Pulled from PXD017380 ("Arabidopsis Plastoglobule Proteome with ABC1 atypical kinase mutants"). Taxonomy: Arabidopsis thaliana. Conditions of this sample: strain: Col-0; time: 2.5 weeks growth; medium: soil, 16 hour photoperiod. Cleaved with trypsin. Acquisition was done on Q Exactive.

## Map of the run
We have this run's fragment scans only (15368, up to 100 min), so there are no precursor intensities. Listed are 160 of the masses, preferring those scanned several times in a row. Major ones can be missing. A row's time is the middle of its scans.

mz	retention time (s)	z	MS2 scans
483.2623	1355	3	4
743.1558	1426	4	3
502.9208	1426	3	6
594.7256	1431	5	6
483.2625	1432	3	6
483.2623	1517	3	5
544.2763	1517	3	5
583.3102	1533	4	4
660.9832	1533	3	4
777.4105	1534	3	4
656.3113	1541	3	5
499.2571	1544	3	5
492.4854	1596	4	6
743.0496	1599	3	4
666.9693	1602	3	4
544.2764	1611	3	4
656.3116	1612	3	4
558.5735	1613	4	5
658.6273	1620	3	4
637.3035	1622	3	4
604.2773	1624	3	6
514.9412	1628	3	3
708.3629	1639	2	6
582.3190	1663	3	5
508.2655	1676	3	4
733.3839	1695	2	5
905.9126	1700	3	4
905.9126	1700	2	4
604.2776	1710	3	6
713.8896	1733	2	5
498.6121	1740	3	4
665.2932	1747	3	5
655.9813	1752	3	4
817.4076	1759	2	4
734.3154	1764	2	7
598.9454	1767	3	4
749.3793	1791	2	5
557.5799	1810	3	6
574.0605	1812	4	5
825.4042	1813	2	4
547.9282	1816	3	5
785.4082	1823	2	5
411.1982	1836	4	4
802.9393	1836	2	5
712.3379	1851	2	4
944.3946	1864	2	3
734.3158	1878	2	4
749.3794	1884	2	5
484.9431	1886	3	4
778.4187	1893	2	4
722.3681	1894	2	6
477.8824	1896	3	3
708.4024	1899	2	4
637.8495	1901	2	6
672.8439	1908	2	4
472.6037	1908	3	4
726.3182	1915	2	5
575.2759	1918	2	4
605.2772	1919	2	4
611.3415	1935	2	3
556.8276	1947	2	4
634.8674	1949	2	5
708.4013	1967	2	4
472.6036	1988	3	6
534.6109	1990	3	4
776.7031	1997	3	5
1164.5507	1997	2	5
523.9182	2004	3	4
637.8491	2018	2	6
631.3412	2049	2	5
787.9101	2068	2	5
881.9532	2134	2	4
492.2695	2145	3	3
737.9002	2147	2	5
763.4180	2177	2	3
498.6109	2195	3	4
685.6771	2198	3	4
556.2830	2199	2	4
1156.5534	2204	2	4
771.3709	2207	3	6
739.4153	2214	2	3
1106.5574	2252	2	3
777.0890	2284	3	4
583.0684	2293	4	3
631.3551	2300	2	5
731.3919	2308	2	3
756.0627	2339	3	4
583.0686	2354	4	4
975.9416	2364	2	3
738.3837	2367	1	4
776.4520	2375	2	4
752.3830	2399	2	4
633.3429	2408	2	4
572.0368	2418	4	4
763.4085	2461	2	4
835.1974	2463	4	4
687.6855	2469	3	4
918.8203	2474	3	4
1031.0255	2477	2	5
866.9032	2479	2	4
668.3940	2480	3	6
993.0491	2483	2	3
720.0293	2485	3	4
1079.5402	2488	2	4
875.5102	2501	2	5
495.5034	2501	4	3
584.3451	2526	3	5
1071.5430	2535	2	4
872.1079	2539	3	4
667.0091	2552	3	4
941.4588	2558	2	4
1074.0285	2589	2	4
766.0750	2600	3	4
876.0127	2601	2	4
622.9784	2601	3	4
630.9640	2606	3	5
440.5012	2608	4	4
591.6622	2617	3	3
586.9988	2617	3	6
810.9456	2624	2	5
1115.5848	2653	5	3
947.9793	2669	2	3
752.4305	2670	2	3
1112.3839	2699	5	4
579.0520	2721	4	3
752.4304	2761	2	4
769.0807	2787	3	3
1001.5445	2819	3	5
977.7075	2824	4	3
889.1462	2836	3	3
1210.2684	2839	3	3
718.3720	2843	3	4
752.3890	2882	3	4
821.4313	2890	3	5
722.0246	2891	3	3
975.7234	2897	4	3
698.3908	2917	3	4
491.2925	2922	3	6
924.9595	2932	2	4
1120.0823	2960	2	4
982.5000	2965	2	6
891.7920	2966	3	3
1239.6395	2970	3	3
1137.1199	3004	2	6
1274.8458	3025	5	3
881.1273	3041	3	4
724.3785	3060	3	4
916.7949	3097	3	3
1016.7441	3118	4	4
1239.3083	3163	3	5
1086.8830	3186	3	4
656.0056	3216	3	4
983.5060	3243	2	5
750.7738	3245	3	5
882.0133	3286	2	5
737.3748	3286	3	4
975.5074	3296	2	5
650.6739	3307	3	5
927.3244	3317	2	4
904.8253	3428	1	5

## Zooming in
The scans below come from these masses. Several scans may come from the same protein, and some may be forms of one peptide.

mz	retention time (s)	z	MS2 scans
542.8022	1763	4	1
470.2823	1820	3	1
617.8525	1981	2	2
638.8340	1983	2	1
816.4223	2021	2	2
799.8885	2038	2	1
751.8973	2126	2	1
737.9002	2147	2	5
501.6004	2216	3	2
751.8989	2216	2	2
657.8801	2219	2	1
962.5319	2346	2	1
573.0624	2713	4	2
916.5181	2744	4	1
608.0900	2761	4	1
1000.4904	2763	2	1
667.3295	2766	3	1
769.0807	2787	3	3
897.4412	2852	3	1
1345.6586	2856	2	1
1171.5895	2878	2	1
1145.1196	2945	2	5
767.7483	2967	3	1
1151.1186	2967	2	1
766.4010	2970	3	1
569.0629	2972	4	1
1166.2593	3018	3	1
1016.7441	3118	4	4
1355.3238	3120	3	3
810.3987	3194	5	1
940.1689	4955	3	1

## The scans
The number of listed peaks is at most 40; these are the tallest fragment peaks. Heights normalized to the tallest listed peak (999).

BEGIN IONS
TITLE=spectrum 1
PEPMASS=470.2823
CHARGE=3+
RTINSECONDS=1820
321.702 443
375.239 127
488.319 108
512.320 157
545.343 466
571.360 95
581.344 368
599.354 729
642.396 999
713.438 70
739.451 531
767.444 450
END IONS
Peak identities: y6 642.396; b5 599.354; a7 739.451; y5 545.343; b7 767.444; y6++ 321.702; b5-H2O 581.344; b4 512.320; y3 375.239; y4 488.319; a5 571.360; y7 713.438
Best hit: RLIESPAPGIISR (very high, 99%)

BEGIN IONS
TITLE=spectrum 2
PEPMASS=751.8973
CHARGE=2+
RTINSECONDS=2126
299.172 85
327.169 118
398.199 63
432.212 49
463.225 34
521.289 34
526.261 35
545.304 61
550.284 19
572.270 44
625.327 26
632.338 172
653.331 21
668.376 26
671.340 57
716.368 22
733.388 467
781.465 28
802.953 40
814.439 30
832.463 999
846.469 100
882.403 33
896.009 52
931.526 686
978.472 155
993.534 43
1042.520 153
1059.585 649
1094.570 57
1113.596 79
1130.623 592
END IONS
Peak identities: y7 832.463; y8 931.526; y9 1059.585; y10 1130.623; y6 733.388; y5 632.338; VAQ internal 299.172; y10-NH3 1113.596; y4 545.304; b7 671.340; b6 572.270; y9-H2O++ 521.289; y7-H2O 814.439; b7-H2O 653.331
Best hit: AS[Formyl]SVAQVVTSLQER (very low, 30%); alternatively ASS[Formyl]VAQVVTSLQER (very low, 30%); alternatively [Formyl]-ASSVAQVVTSLQER (very low, 25%)
The doubt is over which residue is modified.

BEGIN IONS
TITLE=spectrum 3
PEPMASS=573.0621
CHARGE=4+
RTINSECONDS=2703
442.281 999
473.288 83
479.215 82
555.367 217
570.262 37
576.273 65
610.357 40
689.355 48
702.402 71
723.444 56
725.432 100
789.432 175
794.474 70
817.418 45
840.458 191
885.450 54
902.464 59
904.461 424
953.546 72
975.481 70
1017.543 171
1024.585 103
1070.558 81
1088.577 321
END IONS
Peak identities: y4 442.281; y8 904.461; b10 1088.577; y5 555.367; y8-CH4SO 840.458; y7 789.432; y9 1017.543; y10-CH4SO 1024.585; y7-CH4SO 725.432; b4 479.215; b10-H2O 1070.558; y9-CH4SO 953.546; y6 702.402; b9 975.481; b5 576.273; b6 689.355; b7 817.418; PLQTGL internal 610.357
Best hit: SVYEPLQTGLIAIDSM[Oxidation]IPIGR (very high, 99%)

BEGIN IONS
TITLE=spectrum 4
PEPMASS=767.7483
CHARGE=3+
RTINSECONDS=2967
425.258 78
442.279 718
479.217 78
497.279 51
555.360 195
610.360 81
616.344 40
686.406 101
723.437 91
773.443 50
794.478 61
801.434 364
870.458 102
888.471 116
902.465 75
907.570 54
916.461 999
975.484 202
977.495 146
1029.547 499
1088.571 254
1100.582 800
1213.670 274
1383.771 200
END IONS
Compared with scan 3, this peptide measures about 12.00 Da heavier. Shared peaks include that scan's b4, b9, b10, y4 and y5. Moved by the same mass: that scan's y7 to 801.434, y8 to 916.461, y9 to 1029.547.
Peak identities: y8 916.461; y10 1100.582; y4 442.279; y9 1029.547; y7 801.434; y11 1213.670; b10 1088.571; b9 975.484; y13 1383.771; y5 555.360; y6 686.406; PLQTGL internal 610.360; y4-NH3 425.258; b4 479.217; PLQTG internal 497.279
Best hit: SVYEPLQTGLIAIDS[Formyl]MIPIGR (high, 90%)

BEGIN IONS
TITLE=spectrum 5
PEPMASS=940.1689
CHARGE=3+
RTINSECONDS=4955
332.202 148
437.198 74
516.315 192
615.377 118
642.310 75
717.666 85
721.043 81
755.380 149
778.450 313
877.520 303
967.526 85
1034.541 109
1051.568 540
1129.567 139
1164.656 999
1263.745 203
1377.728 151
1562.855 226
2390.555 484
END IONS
Peak identities: y10 1164.656; y9 1051.568; y7 778.450; y8 877.520; y14 1562.855; y11 1263.745; y5 516.315; y6 615.377; y9-NH3 1034.541; b7-H2O 642.310
Best hit: TAVATDTILNQQGQNVIC[Propionamide]VYVAIGQK (low, 40%)

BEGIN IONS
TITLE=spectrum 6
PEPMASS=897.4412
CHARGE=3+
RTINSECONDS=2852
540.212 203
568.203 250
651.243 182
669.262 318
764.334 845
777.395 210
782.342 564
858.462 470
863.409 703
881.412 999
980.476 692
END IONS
Peak identities: b8 881.412; b7-H2O 764.334; b8-H2O 863.409; b9 980.476; b7 782.342; b6 669.262; b5 568.203; a5 540.212; b6-H2O 651.243
Best hit: GAM[Oxidation]EYTIVVAETADSPATLQYLAPY (low, 60%)

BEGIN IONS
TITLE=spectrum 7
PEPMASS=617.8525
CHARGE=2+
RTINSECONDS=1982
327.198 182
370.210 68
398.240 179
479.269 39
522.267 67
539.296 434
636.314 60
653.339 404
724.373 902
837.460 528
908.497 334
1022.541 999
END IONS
Peak identities: y10 1022.541; y7 724.373; y8 837.460; y5 539.296; y6 653.339; y9 908.497; b4 398.240; NALA internal 370.210; y5-NH3 522.267; y6-NH3 636.314
Best hit: VINALANPID[Dehydrated]GR (high, 85%)

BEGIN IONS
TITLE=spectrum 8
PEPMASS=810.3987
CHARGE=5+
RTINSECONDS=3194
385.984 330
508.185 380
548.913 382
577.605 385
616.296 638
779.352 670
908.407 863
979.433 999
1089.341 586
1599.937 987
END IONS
Peak identities: y7 979.433; y6 908.407; y5 779.352; y4 616.296
Best hit: GAMEYTIVVAETADSPATLQYLAPYTGAALAEYFMYR (low, 60%)

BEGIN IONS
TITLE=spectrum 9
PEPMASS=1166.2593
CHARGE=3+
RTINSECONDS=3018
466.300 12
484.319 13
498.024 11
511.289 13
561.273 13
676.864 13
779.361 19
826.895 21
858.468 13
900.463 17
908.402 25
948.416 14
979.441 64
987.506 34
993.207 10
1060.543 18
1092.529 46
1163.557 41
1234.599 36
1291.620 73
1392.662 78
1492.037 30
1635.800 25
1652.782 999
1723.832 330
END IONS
Peak identities: y14 1652.782; y15 1723.832; y12 1392.662; y11 1291.620; y7 979.441; y8 1092.529; y9 1163.557; y10 1234.599; b10 987.506; y6 908.402; y14++ 826.895; y5 779.361; b9 900.463; b5 484.319; PATLQ internal 511.289; PYTGAA internal 561.273; b5-H2O 466.300
Best hit: TIVVAETADSPATLQYLAPYTGAALAEYFMYR (high, 90%)

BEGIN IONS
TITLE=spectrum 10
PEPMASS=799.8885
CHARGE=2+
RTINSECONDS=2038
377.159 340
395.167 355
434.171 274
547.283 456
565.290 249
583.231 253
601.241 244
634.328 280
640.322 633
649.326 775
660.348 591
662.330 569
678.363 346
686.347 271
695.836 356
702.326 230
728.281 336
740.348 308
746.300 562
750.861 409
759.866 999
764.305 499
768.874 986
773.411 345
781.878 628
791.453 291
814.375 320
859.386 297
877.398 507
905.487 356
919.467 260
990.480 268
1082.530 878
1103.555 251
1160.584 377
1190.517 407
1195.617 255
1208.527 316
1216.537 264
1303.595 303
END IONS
Peak identities: y11-H2O++ 662.330; y6-H2O 746.300; y6 764.305; b3 395.167; b3-H2O 377.159; y7-H2O 859.386; y8 990.480; y5-H2O 583.231; y9 1103.555; y5 601.241
Best hit: EQHTLIIYDDLSK plus an aluminium ion in place of three protons (+23.958 Da), site not determined (high, 90%)

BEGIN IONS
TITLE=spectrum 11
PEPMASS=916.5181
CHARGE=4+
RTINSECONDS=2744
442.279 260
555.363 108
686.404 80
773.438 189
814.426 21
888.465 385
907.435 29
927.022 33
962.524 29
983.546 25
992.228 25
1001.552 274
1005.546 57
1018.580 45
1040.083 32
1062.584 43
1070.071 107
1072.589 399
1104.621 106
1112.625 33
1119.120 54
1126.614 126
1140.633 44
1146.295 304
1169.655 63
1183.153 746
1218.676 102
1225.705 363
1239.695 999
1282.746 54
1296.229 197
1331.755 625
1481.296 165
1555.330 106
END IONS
Relative to scan 4, this peptide measures about 1361.82 Da heavier. The peaks in common include scan 4's y4, y5 and y6.
Peak identities: b23++ 1239.695; b22++ 1183.153; b25++ 1331.755; y10 1072.589; y8 888.465; y32+++ 1146.295; y9 1001.552; y4 442.279; b24++ 1296.229; y7 773.438; y5 555.363; y6 686.404; b19++ 1040.083; b18++ 983.546
Best hit: LIESPAPGIISRRSVYEPLQTGLIAIDSMIPIGR (high, 90%)

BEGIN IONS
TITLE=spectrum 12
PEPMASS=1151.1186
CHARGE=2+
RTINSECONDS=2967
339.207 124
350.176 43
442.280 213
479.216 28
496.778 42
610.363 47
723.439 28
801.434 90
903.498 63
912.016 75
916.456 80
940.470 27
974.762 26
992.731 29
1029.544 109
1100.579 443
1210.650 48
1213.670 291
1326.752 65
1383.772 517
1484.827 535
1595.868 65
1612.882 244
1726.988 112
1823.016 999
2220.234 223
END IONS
The same neutral mass as scan 4, in a different charge state and at about the same time. Shared peaks include scan 4's b4, y4, y7, y8, y9, y10, y11 and y13.
Peak identities: y17 1823.016; y14 1484.827; y13 1383.772; y10 1100.579; y11 1213.670; y15 1612.882; y4 442.280; PLQ internal 339.207; y9 1029.544; y7 801.434; y8 916.456; y17++ 912.016; y15-NH3 1595.868; y12 1326.752; y17-NH3++ 903.498; PLQTGL internal 610.363; b3 350.176; b4 479.216
Best hit: SVYEPLQTGLIAIDS[Formyl]MIPIGR (high, 85%)

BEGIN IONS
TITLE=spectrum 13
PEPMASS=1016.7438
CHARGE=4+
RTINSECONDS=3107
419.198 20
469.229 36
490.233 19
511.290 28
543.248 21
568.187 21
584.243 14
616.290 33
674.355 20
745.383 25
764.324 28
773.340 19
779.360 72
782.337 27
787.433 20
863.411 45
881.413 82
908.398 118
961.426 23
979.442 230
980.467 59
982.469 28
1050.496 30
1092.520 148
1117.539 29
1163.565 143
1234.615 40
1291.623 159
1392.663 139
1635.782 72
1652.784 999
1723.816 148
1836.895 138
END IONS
Against scan 9, the neutral mass is about 567.19 Da heavier. Shared peaks include scan 9's y7, y8, y9, y10, y11, y12, y14 and y15.
Peak identities: y14 1652.784; y7 979.442; y11 1291.623; y15 1723.816; y8 1092.520; y9 1163.565; y12 1392.663; y16 1836.895; y6 908.398; b8 881.413; y14-NH3 1635.782; y5 779.360; b9 980.467; b8-H2O 863.411; y10 1234.615; y3 469.229; y4 616.290; b7-H2O 764.324; PATLQ internal 511.290; b7 782.337; y7-H2O 961.426; PATLQY internal 674.355; PYTGA internal 490.233
Best hit: GAM[Oxidation]EYTIVVAETADSPATLQYLAPYTGAALAEYFMYR (high, 90%)

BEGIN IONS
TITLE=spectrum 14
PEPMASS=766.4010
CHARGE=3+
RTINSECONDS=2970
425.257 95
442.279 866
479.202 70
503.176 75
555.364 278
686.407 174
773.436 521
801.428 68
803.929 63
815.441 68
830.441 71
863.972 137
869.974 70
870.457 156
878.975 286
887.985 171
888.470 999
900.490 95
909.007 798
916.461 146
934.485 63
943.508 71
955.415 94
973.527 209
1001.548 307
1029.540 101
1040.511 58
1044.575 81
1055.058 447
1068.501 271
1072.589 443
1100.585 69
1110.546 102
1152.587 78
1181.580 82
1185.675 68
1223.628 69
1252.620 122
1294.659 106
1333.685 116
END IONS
Peak identities: y8 888.470; y4 442.279; y7 773.436; y10 1072.589; y9 1001.548; y5 555.364; y6 686.407; y8-H2O 870.457; y4-NH3 425.257; b4 503.176; y11 1185.675
Best hit: SVYEPLQTGLIAIDSMIPIGR with an aluminium ion in place of three protons (+23.958 Da) (unlocalised) (low, 40%)

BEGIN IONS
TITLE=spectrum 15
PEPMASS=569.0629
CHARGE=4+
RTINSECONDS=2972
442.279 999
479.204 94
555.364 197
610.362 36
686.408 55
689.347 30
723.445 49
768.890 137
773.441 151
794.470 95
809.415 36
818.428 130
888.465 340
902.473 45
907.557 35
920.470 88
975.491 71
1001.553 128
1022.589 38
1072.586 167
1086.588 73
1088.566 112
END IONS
Against scan 3, this peptide measures about 16.00 Da lighter. Recurring here: that scan's b6, b9, b10, y4 and y5. Moved by the same mass: that scan's y6 to 686.408, y7 to 773.441, y8 to 888.465, y9 to 1001.553.
Peak identities: y4 442.279; y8 888.465; y5 555.364; y10 1072.586; y7 773.441; y9 1001.553; b10 1088.566; b9 975.491; y6 686.408; PLQTGL internal 610.362; b6 689.347
Best hit: SVYEPLQTGLIAIDSMIPIGR (very high, 99%)

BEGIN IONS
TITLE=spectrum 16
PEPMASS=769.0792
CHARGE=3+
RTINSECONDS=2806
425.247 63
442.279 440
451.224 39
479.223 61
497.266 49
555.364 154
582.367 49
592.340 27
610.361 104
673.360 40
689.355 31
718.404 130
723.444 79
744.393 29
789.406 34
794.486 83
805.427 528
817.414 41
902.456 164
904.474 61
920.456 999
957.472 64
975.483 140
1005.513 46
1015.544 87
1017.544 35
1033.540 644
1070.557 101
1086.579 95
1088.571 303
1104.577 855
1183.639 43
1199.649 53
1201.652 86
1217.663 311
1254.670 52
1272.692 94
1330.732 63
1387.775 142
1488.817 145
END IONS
Compared with scan 15, this peptide measures about 31.99 Da heavier. Recurring here: that scan's b6, b9, b10, y4 and y5. Shifted by that mass: that scan's y7 to 805.427, y8 to 920.456, y9 to 1033.540, y10 to 1104.577.
Peak identities: y8 920.456; y10 1104.577; y9 1033.540; y7 805.427; y4 442.279; y11 1217.663; b10 1088.571; y5 555.364; y14 1488.817; y13 1387.775; b9 975.483; PLQTGL internal 610.361; b10-H2O 1070.557; b12 1272.692; b11 1201.652; b9-H2O 957.472; y11-H2O 1199.649; b12-H2O 1254.670; b11-H2O 1183.639; b7 817.414; b6 689.355
Best hit: SVYEPLQTGLIAIDSM[Dioxidation]IPIGR (high, 90%)

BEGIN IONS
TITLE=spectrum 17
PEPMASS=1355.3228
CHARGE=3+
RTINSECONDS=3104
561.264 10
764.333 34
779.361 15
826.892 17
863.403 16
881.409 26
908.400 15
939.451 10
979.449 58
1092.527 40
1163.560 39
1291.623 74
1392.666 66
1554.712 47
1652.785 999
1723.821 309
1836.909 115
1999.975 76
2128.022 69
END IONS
Same neutral mass as scan 13, at another charge and at about the same time. Recurring here: scan 13's y7, y8, y9, y11, y12, y14, y15 and y16.
Peak identities: y14 1652.785; y15 1723.821; y16 1836.909; y17 1999.975; y11 1291.623; y18 2128.022; y12 1392.666; y7 979.449; b15 1554.712; y8 1092.527; y9 1163.560; b7-H2O 764.333; b8 881.409; y14++ 826.892; b8-H2O 863.403; y5 779.361; y6 908.400
Best hit: GAM[Oxidation]EYTIVVAETADSPATLQYLAPYTGAALAEYFMYR (high, 90%)

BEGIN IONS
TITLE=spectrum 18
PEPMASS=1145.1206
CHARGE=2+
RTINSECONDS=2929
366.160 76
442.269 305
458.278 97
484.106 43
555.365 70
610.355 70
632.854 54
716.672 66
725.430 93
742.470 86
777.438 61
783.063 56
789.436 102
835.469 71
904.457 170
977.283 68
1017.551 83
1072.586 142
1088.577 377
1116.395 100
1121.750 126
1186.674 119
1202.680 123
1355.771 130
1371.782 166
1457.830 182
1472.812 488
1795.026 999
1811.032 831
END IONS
The same neutral mass as scan 3, at another charge, but 4 min later. The peaks in common include scan 3's b10, y5, y7, y8 and y9.
Peak identities: y17 1811.032; y14 1472.812; b10 1088.577; y8 904.457; y13 1371.782; y7 789.436; y9 1017.551; y5 555.365
Best hit: SVYEPLQTGLIAIDSM[Oxidation]IPIGR (high, 90%)

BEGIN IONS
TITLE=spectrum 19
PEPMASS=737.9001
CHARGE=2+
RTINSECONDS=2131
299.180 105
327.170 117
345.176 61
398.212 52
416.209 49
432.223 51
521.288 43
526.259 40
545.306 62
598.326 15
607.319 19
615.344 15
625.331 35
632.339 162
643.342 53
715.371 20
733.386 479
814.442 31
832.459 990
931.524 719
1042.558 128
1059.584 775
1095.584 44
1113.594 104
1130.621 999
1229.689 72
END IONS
Peak identities: y10 1130.621; y7 832.459; y9 1059.584; y8 931.524; y6 733.386; y5 632.339; y9-NH3 1042.558; b4-H2O 327.170; y10-NH3 1113.594; y11 1229.689; y4 545.306; b4 345.176; b7 643.342; y3 432.223; y9-H2O++ 521.288; b6-H2O 526.259; b7-H2O 625.331; y7-H2O 814.442; y6-H2O 715.371; y11++ 615.344
Best hit: ASSVAQVVTSLQER (very high, 99%)

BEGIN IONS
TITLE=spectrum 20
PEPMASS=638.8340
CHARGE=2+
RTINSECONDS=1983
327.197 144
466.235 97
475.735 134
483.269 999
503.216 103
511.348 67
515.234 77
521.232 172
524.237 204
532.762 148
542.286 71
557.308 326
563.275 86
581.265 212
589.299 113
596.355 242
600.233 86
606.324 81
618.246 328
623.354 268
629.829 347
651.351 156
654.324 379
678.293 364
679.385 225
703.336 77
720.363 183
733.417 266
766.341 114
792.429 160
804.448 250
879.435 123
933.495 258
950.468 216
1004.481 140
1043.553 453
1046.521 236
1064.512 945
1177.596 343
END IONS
Peak identities: -
Best hit: not identified

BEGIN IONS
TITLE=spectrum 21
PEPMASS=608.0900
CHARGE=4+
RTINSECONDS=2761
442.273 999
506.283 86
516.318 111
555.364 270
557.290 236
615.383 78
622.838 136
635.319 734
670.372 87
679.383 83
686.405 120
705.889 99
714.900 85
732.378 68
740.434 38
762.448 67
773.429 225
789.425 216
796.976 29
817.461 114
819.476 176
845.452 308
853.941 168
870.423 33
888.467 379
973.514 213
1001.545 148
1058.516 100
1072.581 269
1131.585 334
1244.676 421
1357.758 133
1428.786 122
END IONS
Relative to scan 15, the neutral mass is about 156.11 Da heavier. Shared peaks include scan 15's y4, y5, y6, y7, y8, y9 and y10. Moved by the same mass: scan 15's b6 to 845.452 (b7 here), b9 to 1131.585 (b10 here), b10 to 1244.676 (b11 here).
Peak identities: y4 442.273; b5 635.319; b11 1244.676; y8 888.467; b10 1131.585; b7 845.452; y5 555.364; y10 1072.581; b10-H2O++ 557.290; y7 773.429; b8 973.514; y9 1001.545; b11++ 622.838; b12 1357.758; b13 1428.786; y6 686.405; a7 817.461; b13-H2O++ 705.889; b12-H2O++ 670.372; b13++ 714.900; b12++ 679.383; b6 732.378
Best hit: RSVYEPLQTGLIAIDSMIPIGR (very high, 99%)
Likely also present: LEGDRESTLGFVDLLR, 3+, precursor 607.33. Ions: y4 516.318; y5 615.383; y7 819.476; b10 1058.516

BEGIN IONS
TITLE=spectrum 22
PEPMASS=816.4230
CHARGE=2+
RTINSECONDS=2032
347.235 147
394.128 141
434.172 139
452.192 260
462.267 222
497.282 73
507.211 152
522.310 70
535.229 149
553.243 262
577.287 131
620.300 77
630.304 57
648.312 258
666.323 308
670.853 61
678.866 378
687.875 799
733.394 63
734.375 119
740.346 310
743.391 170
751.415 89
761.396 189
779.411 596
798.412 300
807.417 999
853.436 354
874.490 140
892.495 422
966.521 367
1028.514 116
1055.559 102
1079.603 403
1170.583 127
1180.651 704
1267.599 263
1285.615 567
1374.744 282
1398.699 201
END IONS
Peak identities: p-H2O++ 807.417; y11++ 687.875; y10 1180.651; b6 779.411; b10 1285.615; b7 892.495; y9 1079.603; y11-H2O++ 678.866; y8 966.521; y7 853.436; y6 740.346; b5 666.323; y11 1374.744; b10-H2O 1267.599; b4 553.243; b3 452.192; b5-H2O 648.312; b11 1398.699; b6-H2O 761.396; y12-NH3++ 743.391; IYDD internal 507.211; b4-H2O 535.229; y3 347.235; YDD internal 394.128; b7-H2O 874.490; y5 577.287; b9 1170.583; b8 1055.559; a6 751.415; H[Carbamidomethyl]TLI internal 522.310
Best hit: EQH[Carbamidomethyl]TLIIYDDLSK (moderate, 75%)

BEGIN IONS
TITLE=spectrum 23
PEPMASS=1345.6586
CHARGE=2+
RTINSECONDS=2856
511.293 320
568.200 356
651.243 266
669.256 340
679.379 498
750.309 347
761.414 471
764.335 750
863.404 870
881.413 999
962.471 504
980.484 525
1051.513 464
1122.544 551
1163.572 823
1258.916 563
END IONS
Peak identities: b8 881.413; b8-H2O 863.404; b7-H2O 764.335; b9 980.484; b9-H2O 962.471; b10 1051.513; b5 568.200; b6 669.256; b6-H2O 651.243
Best hit: GAM[Oxidation]EYTIVVAETADSPATLQYLAPY (low, 60%)

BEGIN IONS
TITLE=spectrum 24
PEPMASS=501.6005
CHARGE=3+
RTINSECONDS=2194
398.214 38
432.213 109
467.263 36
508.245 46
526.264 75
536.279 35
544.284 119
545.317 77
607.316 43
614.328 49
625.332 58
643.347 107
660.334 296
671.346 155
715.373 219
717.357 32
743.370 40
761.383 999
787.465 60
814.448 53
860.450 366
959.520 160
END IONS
Peak identities: y6 761.383; y7 860.450; y5 660.334; y8 959.520; b7 643.347; b6-H2O 526.264; b7-H2O 625.332; y6-H2O 743.370
Best hit: ASSVAQVVTS[Formyl]LQER (low, 40%)

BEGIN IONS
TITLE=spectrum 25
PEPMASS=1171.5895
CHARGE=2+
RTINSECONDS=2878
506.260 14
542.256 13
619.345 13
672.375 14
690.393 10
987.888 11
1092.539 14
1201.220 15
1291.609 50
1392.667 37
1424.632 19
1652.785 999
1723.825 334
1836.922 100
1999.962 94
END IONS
Relative to scan 9, the neutral mass is about 1154.59 Da lighter. Recurring here: that scan's y8, y11, y12, y14 and y15.
Peak identities: y14 1652.785; y15 1723.825; y16 1836.922; y17 1999.962; y11 1291.609; y12 1392.667; b6-H2O 672.375; b4 506.260; y8 1092.539; b5 619.345; b6 690.393
Best hit: TLQYLAPYTGAALAEYFMYR (high, 90%)

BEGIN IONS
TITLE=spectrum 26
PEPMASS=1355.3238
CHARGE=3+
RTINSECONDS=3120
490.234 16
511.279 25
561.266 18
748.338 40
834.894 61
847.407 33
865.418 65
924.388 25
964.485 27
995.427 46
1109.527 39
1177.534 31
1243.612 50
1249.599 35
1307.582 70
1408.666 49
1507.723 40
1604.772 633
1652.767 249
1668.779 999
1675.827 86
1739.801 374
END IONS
Peak identities: y14 1668.779; y14-CH4SO 1604.772; y15 1739.801; y15-CH4SO 1675.827; b8 865.418; y14++ 834.894; y11-CH4SO 1243.612; y12 1408.666; y7 995.427; y13-CH4SO 1507.723; b7-H2O 748.338; b8-H2O 847.407; b9 964.485; y6 924.388; PYTGAA internal 561.266; PYTGA internal 490.234
Best hit: GAMEYTIVVAETADSPATLQYLAPYTGAALAEYFM[Oxidation]YR (low, 60%)

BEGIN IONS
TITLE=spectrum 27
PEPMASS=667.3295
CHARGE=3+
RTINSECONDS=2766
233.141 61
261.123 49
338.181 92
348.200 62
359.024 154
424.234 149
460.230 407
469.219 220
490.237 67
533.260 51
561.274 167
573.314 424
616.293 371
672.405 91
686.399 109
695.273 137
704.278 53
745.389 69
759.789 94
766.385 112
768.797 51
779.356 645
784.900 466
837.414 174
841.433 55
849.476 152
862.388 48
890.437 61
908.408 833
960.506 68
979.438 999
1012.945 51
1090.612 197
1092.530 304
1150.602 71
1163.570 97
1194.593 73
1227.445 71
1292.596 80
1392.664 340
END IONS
Against scan 9, the neutral mass is about 1496.79 Da lighter. The peaks in common include that scan's y5, y6, y7, y8, y9 and y12.
Peak identities: y7 979.438; y6 908.408; y5 779.356; y4 616.293; y12 1392.664; y8 1092.530; y3 469.219; b8 837.414; b7 766.385; y9 1163.570; y2 338.181; b9-H2O 890.437; PY internal 261.123
Best hit: YLAPYTGAALAEYFMYR (very high, 99%)

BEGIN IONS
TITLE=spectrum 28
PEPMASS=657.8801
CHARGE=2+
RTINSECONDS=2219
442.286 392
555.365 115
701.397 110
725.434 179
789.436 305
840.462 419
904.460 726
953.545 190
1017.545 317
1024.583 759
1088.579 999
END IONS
Relative to scan 3, the neutral mass is about 974.47 Da lighter. The peaks in common include that scan's y4, y5, y7, y8 and y9.
Peak identities: y10 1088.579; y10-CH4SO 1024.583; y8 904.460; y8-CH4SO 840.462; y4 442.286; y9 1017.545; y7 789.436; y9-CH4SO 953.545; y7-CH4SO 725.434; y5 555.365
Best hit: LIAIDSM[Oxidation]IPIGR (very high, 99%)

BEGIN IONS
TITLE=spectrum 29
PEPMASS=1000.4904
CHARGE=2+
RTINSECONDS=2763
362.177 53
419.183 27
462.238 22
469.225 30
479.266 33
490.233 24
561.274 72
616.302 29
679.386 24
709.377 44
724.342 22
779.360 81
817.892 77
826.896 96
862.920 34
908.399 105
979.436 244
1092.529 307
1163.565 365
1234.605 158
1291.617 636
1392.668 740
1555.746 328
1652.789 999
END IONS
Same neutral mass as scan 27, in a different charge state and at about the same time. Shared peaks include that scan's y3, y4, y5, y6, y7, y8, y9 and y12.
Peak identities: y14 1652.789; y12 1392.668; y11 1291.617; y9 1163.565; y13 1555.746; y8 1092.529; y7 979.436; y10 1234.605; y6 908.399; y14++ 826.896; y5 779.360; y14-H2O++ 817.892; PYTGAA internal 561.274; PYT internal 362.177; y3 469.225; y4 616.302; PYTGA internal 490.233
Best hit: YLAPYTGAALAEYFMYR (very high, 99%)

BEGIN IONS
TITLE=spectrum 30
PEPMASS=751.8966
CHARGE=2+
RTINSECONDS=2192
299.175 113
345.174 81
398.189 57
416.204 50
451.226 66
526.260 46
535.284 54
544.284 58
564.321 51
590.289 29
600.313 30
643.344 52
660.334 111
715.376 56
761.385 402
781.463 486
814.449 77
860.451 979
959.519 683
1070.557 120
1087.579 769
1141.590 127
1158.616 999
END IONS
Peak identities: y10 1158.616; y7 860.451; y9 1087.579; y8 959.519; y6 761.385; y10-NH3 1141.590; y9-NH3 1070.557; VAQ internal 299.175; y5 660.334; b4 345.174; y9-H2O++ 535.284; b7 643.344; b6-H2O 526.260
Best hit: ASSVAQVVTS[Formyl]LQER (very low, 35%)

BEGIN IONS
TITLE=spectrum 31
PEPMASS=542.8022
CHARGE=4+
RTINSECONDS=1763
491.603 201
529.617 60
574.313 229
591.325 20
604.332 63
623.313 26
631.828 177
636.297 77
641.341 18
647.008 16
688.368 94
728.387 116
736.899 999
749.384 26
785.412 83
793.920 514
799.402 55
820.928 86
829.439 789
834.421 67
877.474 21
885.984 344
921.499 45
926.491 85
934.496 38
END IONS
Peak identities: y14++ 736.899; y16++ 829.439; y15++ 793.920; y17++ 885.984; y11++ 574.313; y14+++ 491.603; y12++ 631.828; y14-NH3++ 728.387; y13++ 688.368; y16-NH3++ 820.928; y15-NH3++ 785.412; y6 636.297; y15+++ 529.617; y18++ 921.499; y9 934.496; y12-NH3++ 623.313; y7 749.384; y8 877.474
Best hit: VINALANPIDGRGKISASESR (very high, 99%)

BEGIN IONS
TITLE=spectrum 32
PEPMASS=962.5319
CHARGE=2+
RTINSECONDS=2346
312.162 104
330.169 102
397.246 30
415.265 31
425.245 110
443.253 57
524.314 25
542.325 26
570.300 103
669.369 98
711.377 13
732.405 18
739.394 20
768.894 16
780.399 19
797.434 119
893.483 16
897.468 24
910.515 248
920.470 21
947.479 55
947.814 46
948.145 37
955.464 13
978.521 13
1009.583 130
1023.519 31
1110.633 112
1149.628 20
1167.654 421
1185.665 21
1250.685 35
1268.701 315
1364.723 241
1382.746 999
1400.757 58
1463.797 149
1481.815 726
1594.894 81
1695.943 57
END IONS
Peak identities: y14 1382.746; y15 1481.815; y12 1167.654; y13 1268.701; y9 910.515; y14-H2O 1364.723; y15-H2O 1463.797; y10 1009.583; y8 797.434; y11 1110.633; b4-H2O 425.245; y6 570.300; b3 330.169; y7 669.369; y16 1594.894; b4 443.253; y17 1695.943; y13-H2O 1250.685; b5 542.325; b5-H2O 524.314; b9-H2O 897.468; y12-H2O 1149.628; b7-H2O 739.394; y8-NH3 780.399; y15-H2O++ 732.405; y9-NH3 893.483
Best hit: EVTIVNTGTVLQVGD[Dehydrated]GIAR (moderate, 80%)

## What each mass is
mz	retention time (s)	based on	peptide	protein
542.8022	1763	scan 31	VINALANPIDGRGKISASESR	atpA
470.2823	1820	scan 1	RLIESPAPGIISR	atpA
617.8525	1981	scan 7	VINALANPID[Dehydrated]GR	atpA
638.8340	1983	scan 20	unassigned	-
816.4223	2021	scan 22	EQH[Carbamidomethyl]TLIIYDDLSK (uncertain)	atpA, if the peptide is right
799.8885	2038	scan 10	EQHTLIIYDDLSK with an aluminium ion in place of three protons (+23.958 Da) (unlocalised)	atpA
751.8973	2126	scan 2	AS[Formyl]SVAQVVTSLQER (site uncertain)	atpA
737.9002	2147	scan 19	ASSVAQVVTSLQER	atpA
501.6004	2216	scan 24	ASSVAQVVTS[Formyl]LQER (only a guess)	atpA, if the peptide is right
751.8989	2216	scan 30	ASSVAQVVTS[Formyl]LQER (only a guess)	atpA, if the peptide is right
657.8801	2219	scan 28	LIAIDSM[Oxidation]IPIGR	atpA
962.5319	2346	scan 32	EVTIVNTGTVLQVGD[Dehydrated]GIAR (uncertain)	atpA, if the peptide is right
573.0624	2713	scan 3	SVYEPLQTGLIAIDSM[Oxidation]IPIGR	atpA
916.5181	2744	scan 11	LIESPAPGIISRRSVYEPLQTGLIAIDSMIPIGR	atpA
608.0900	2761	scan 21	RSVYEPLQTGLIAIDSMIPIGR	atpA
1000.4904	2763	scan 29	YLAPYTGAALAEYFMYR	atpA
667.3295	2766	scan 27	YLAPYTGAALAEYFMYR	atpA
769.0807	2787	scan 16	SVYEPLQTGLIAIDSM[Dioxidation]IPIGR	atpA
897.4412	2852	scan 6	GAM[Oxidation]EYTIVVAETADSPATLQYLAPY (uncertain)	atpA, if the peptide is right
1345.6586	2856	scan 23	GAM[Oxidation]EYTIVVAETADSPATLQYLAPY (uncertain)	atpA, if the peptide is right
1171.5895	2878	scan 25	TLQYLAPYTGAALAEYFMYR	atpA
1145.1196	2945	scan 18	SVYEPLQTGLIAIDSM[Oxidation]IPIGR	atpA
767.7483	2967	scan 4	SVYEPLQTGLIAIDS[Formyl]MIPIGR	atpA
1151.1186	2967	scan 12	SVYEPLQTGLIAIDS[Formyl]MIPIGR	atpA
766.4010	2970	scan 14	SVYEPLQTGLIAIDSMIPIGR with an aluminium ion in place of three protons (+23.958 Da); the site is not settled (only a guess)	atpA, if the peptide is right
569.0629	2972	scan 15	SVYEPLQTGLIAIDSMIPIGR	atpA
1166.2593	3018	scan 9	TIVVAETADSPATLQYLAPYTGAALAEYFMYR	atpA
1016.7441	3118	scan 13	GAM[Oxidation]EYTIVVAETADSPATLQYLAPYTGAALAEYFMYR	atpA
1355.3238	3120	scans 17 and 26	GAM[Oxidation]EYTIVVAETADSPATLQYLAPYTGAALAEYFMYR	atpA
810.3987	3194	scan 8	GAMEYTIVVAETADSPATLQYLAPYTGAALAEYFMYR (uncertain)	atpA, if the peptide is right
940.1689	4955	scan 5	TAVATDTILNQQGQNVIC[Propionamide]VYVAIGQK (only a guess)	atpA, if the peptide is right

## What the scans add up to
- Scans 1, 2, 3, 4, 7, 9, 10, 11, 12, 13, 15, 16, 17, 18, 19, 21, 25, 27, 28, 29 and 31: 13 peptides of ATP synthase subunit alpha, chloroplastic (atpA, P56757). These scans cover residues 108-162 and 203-266 of its 507 residues. Scans 5, 6, 8, 14, 22, 23, 24, 26, 30 and 32 may belong here too.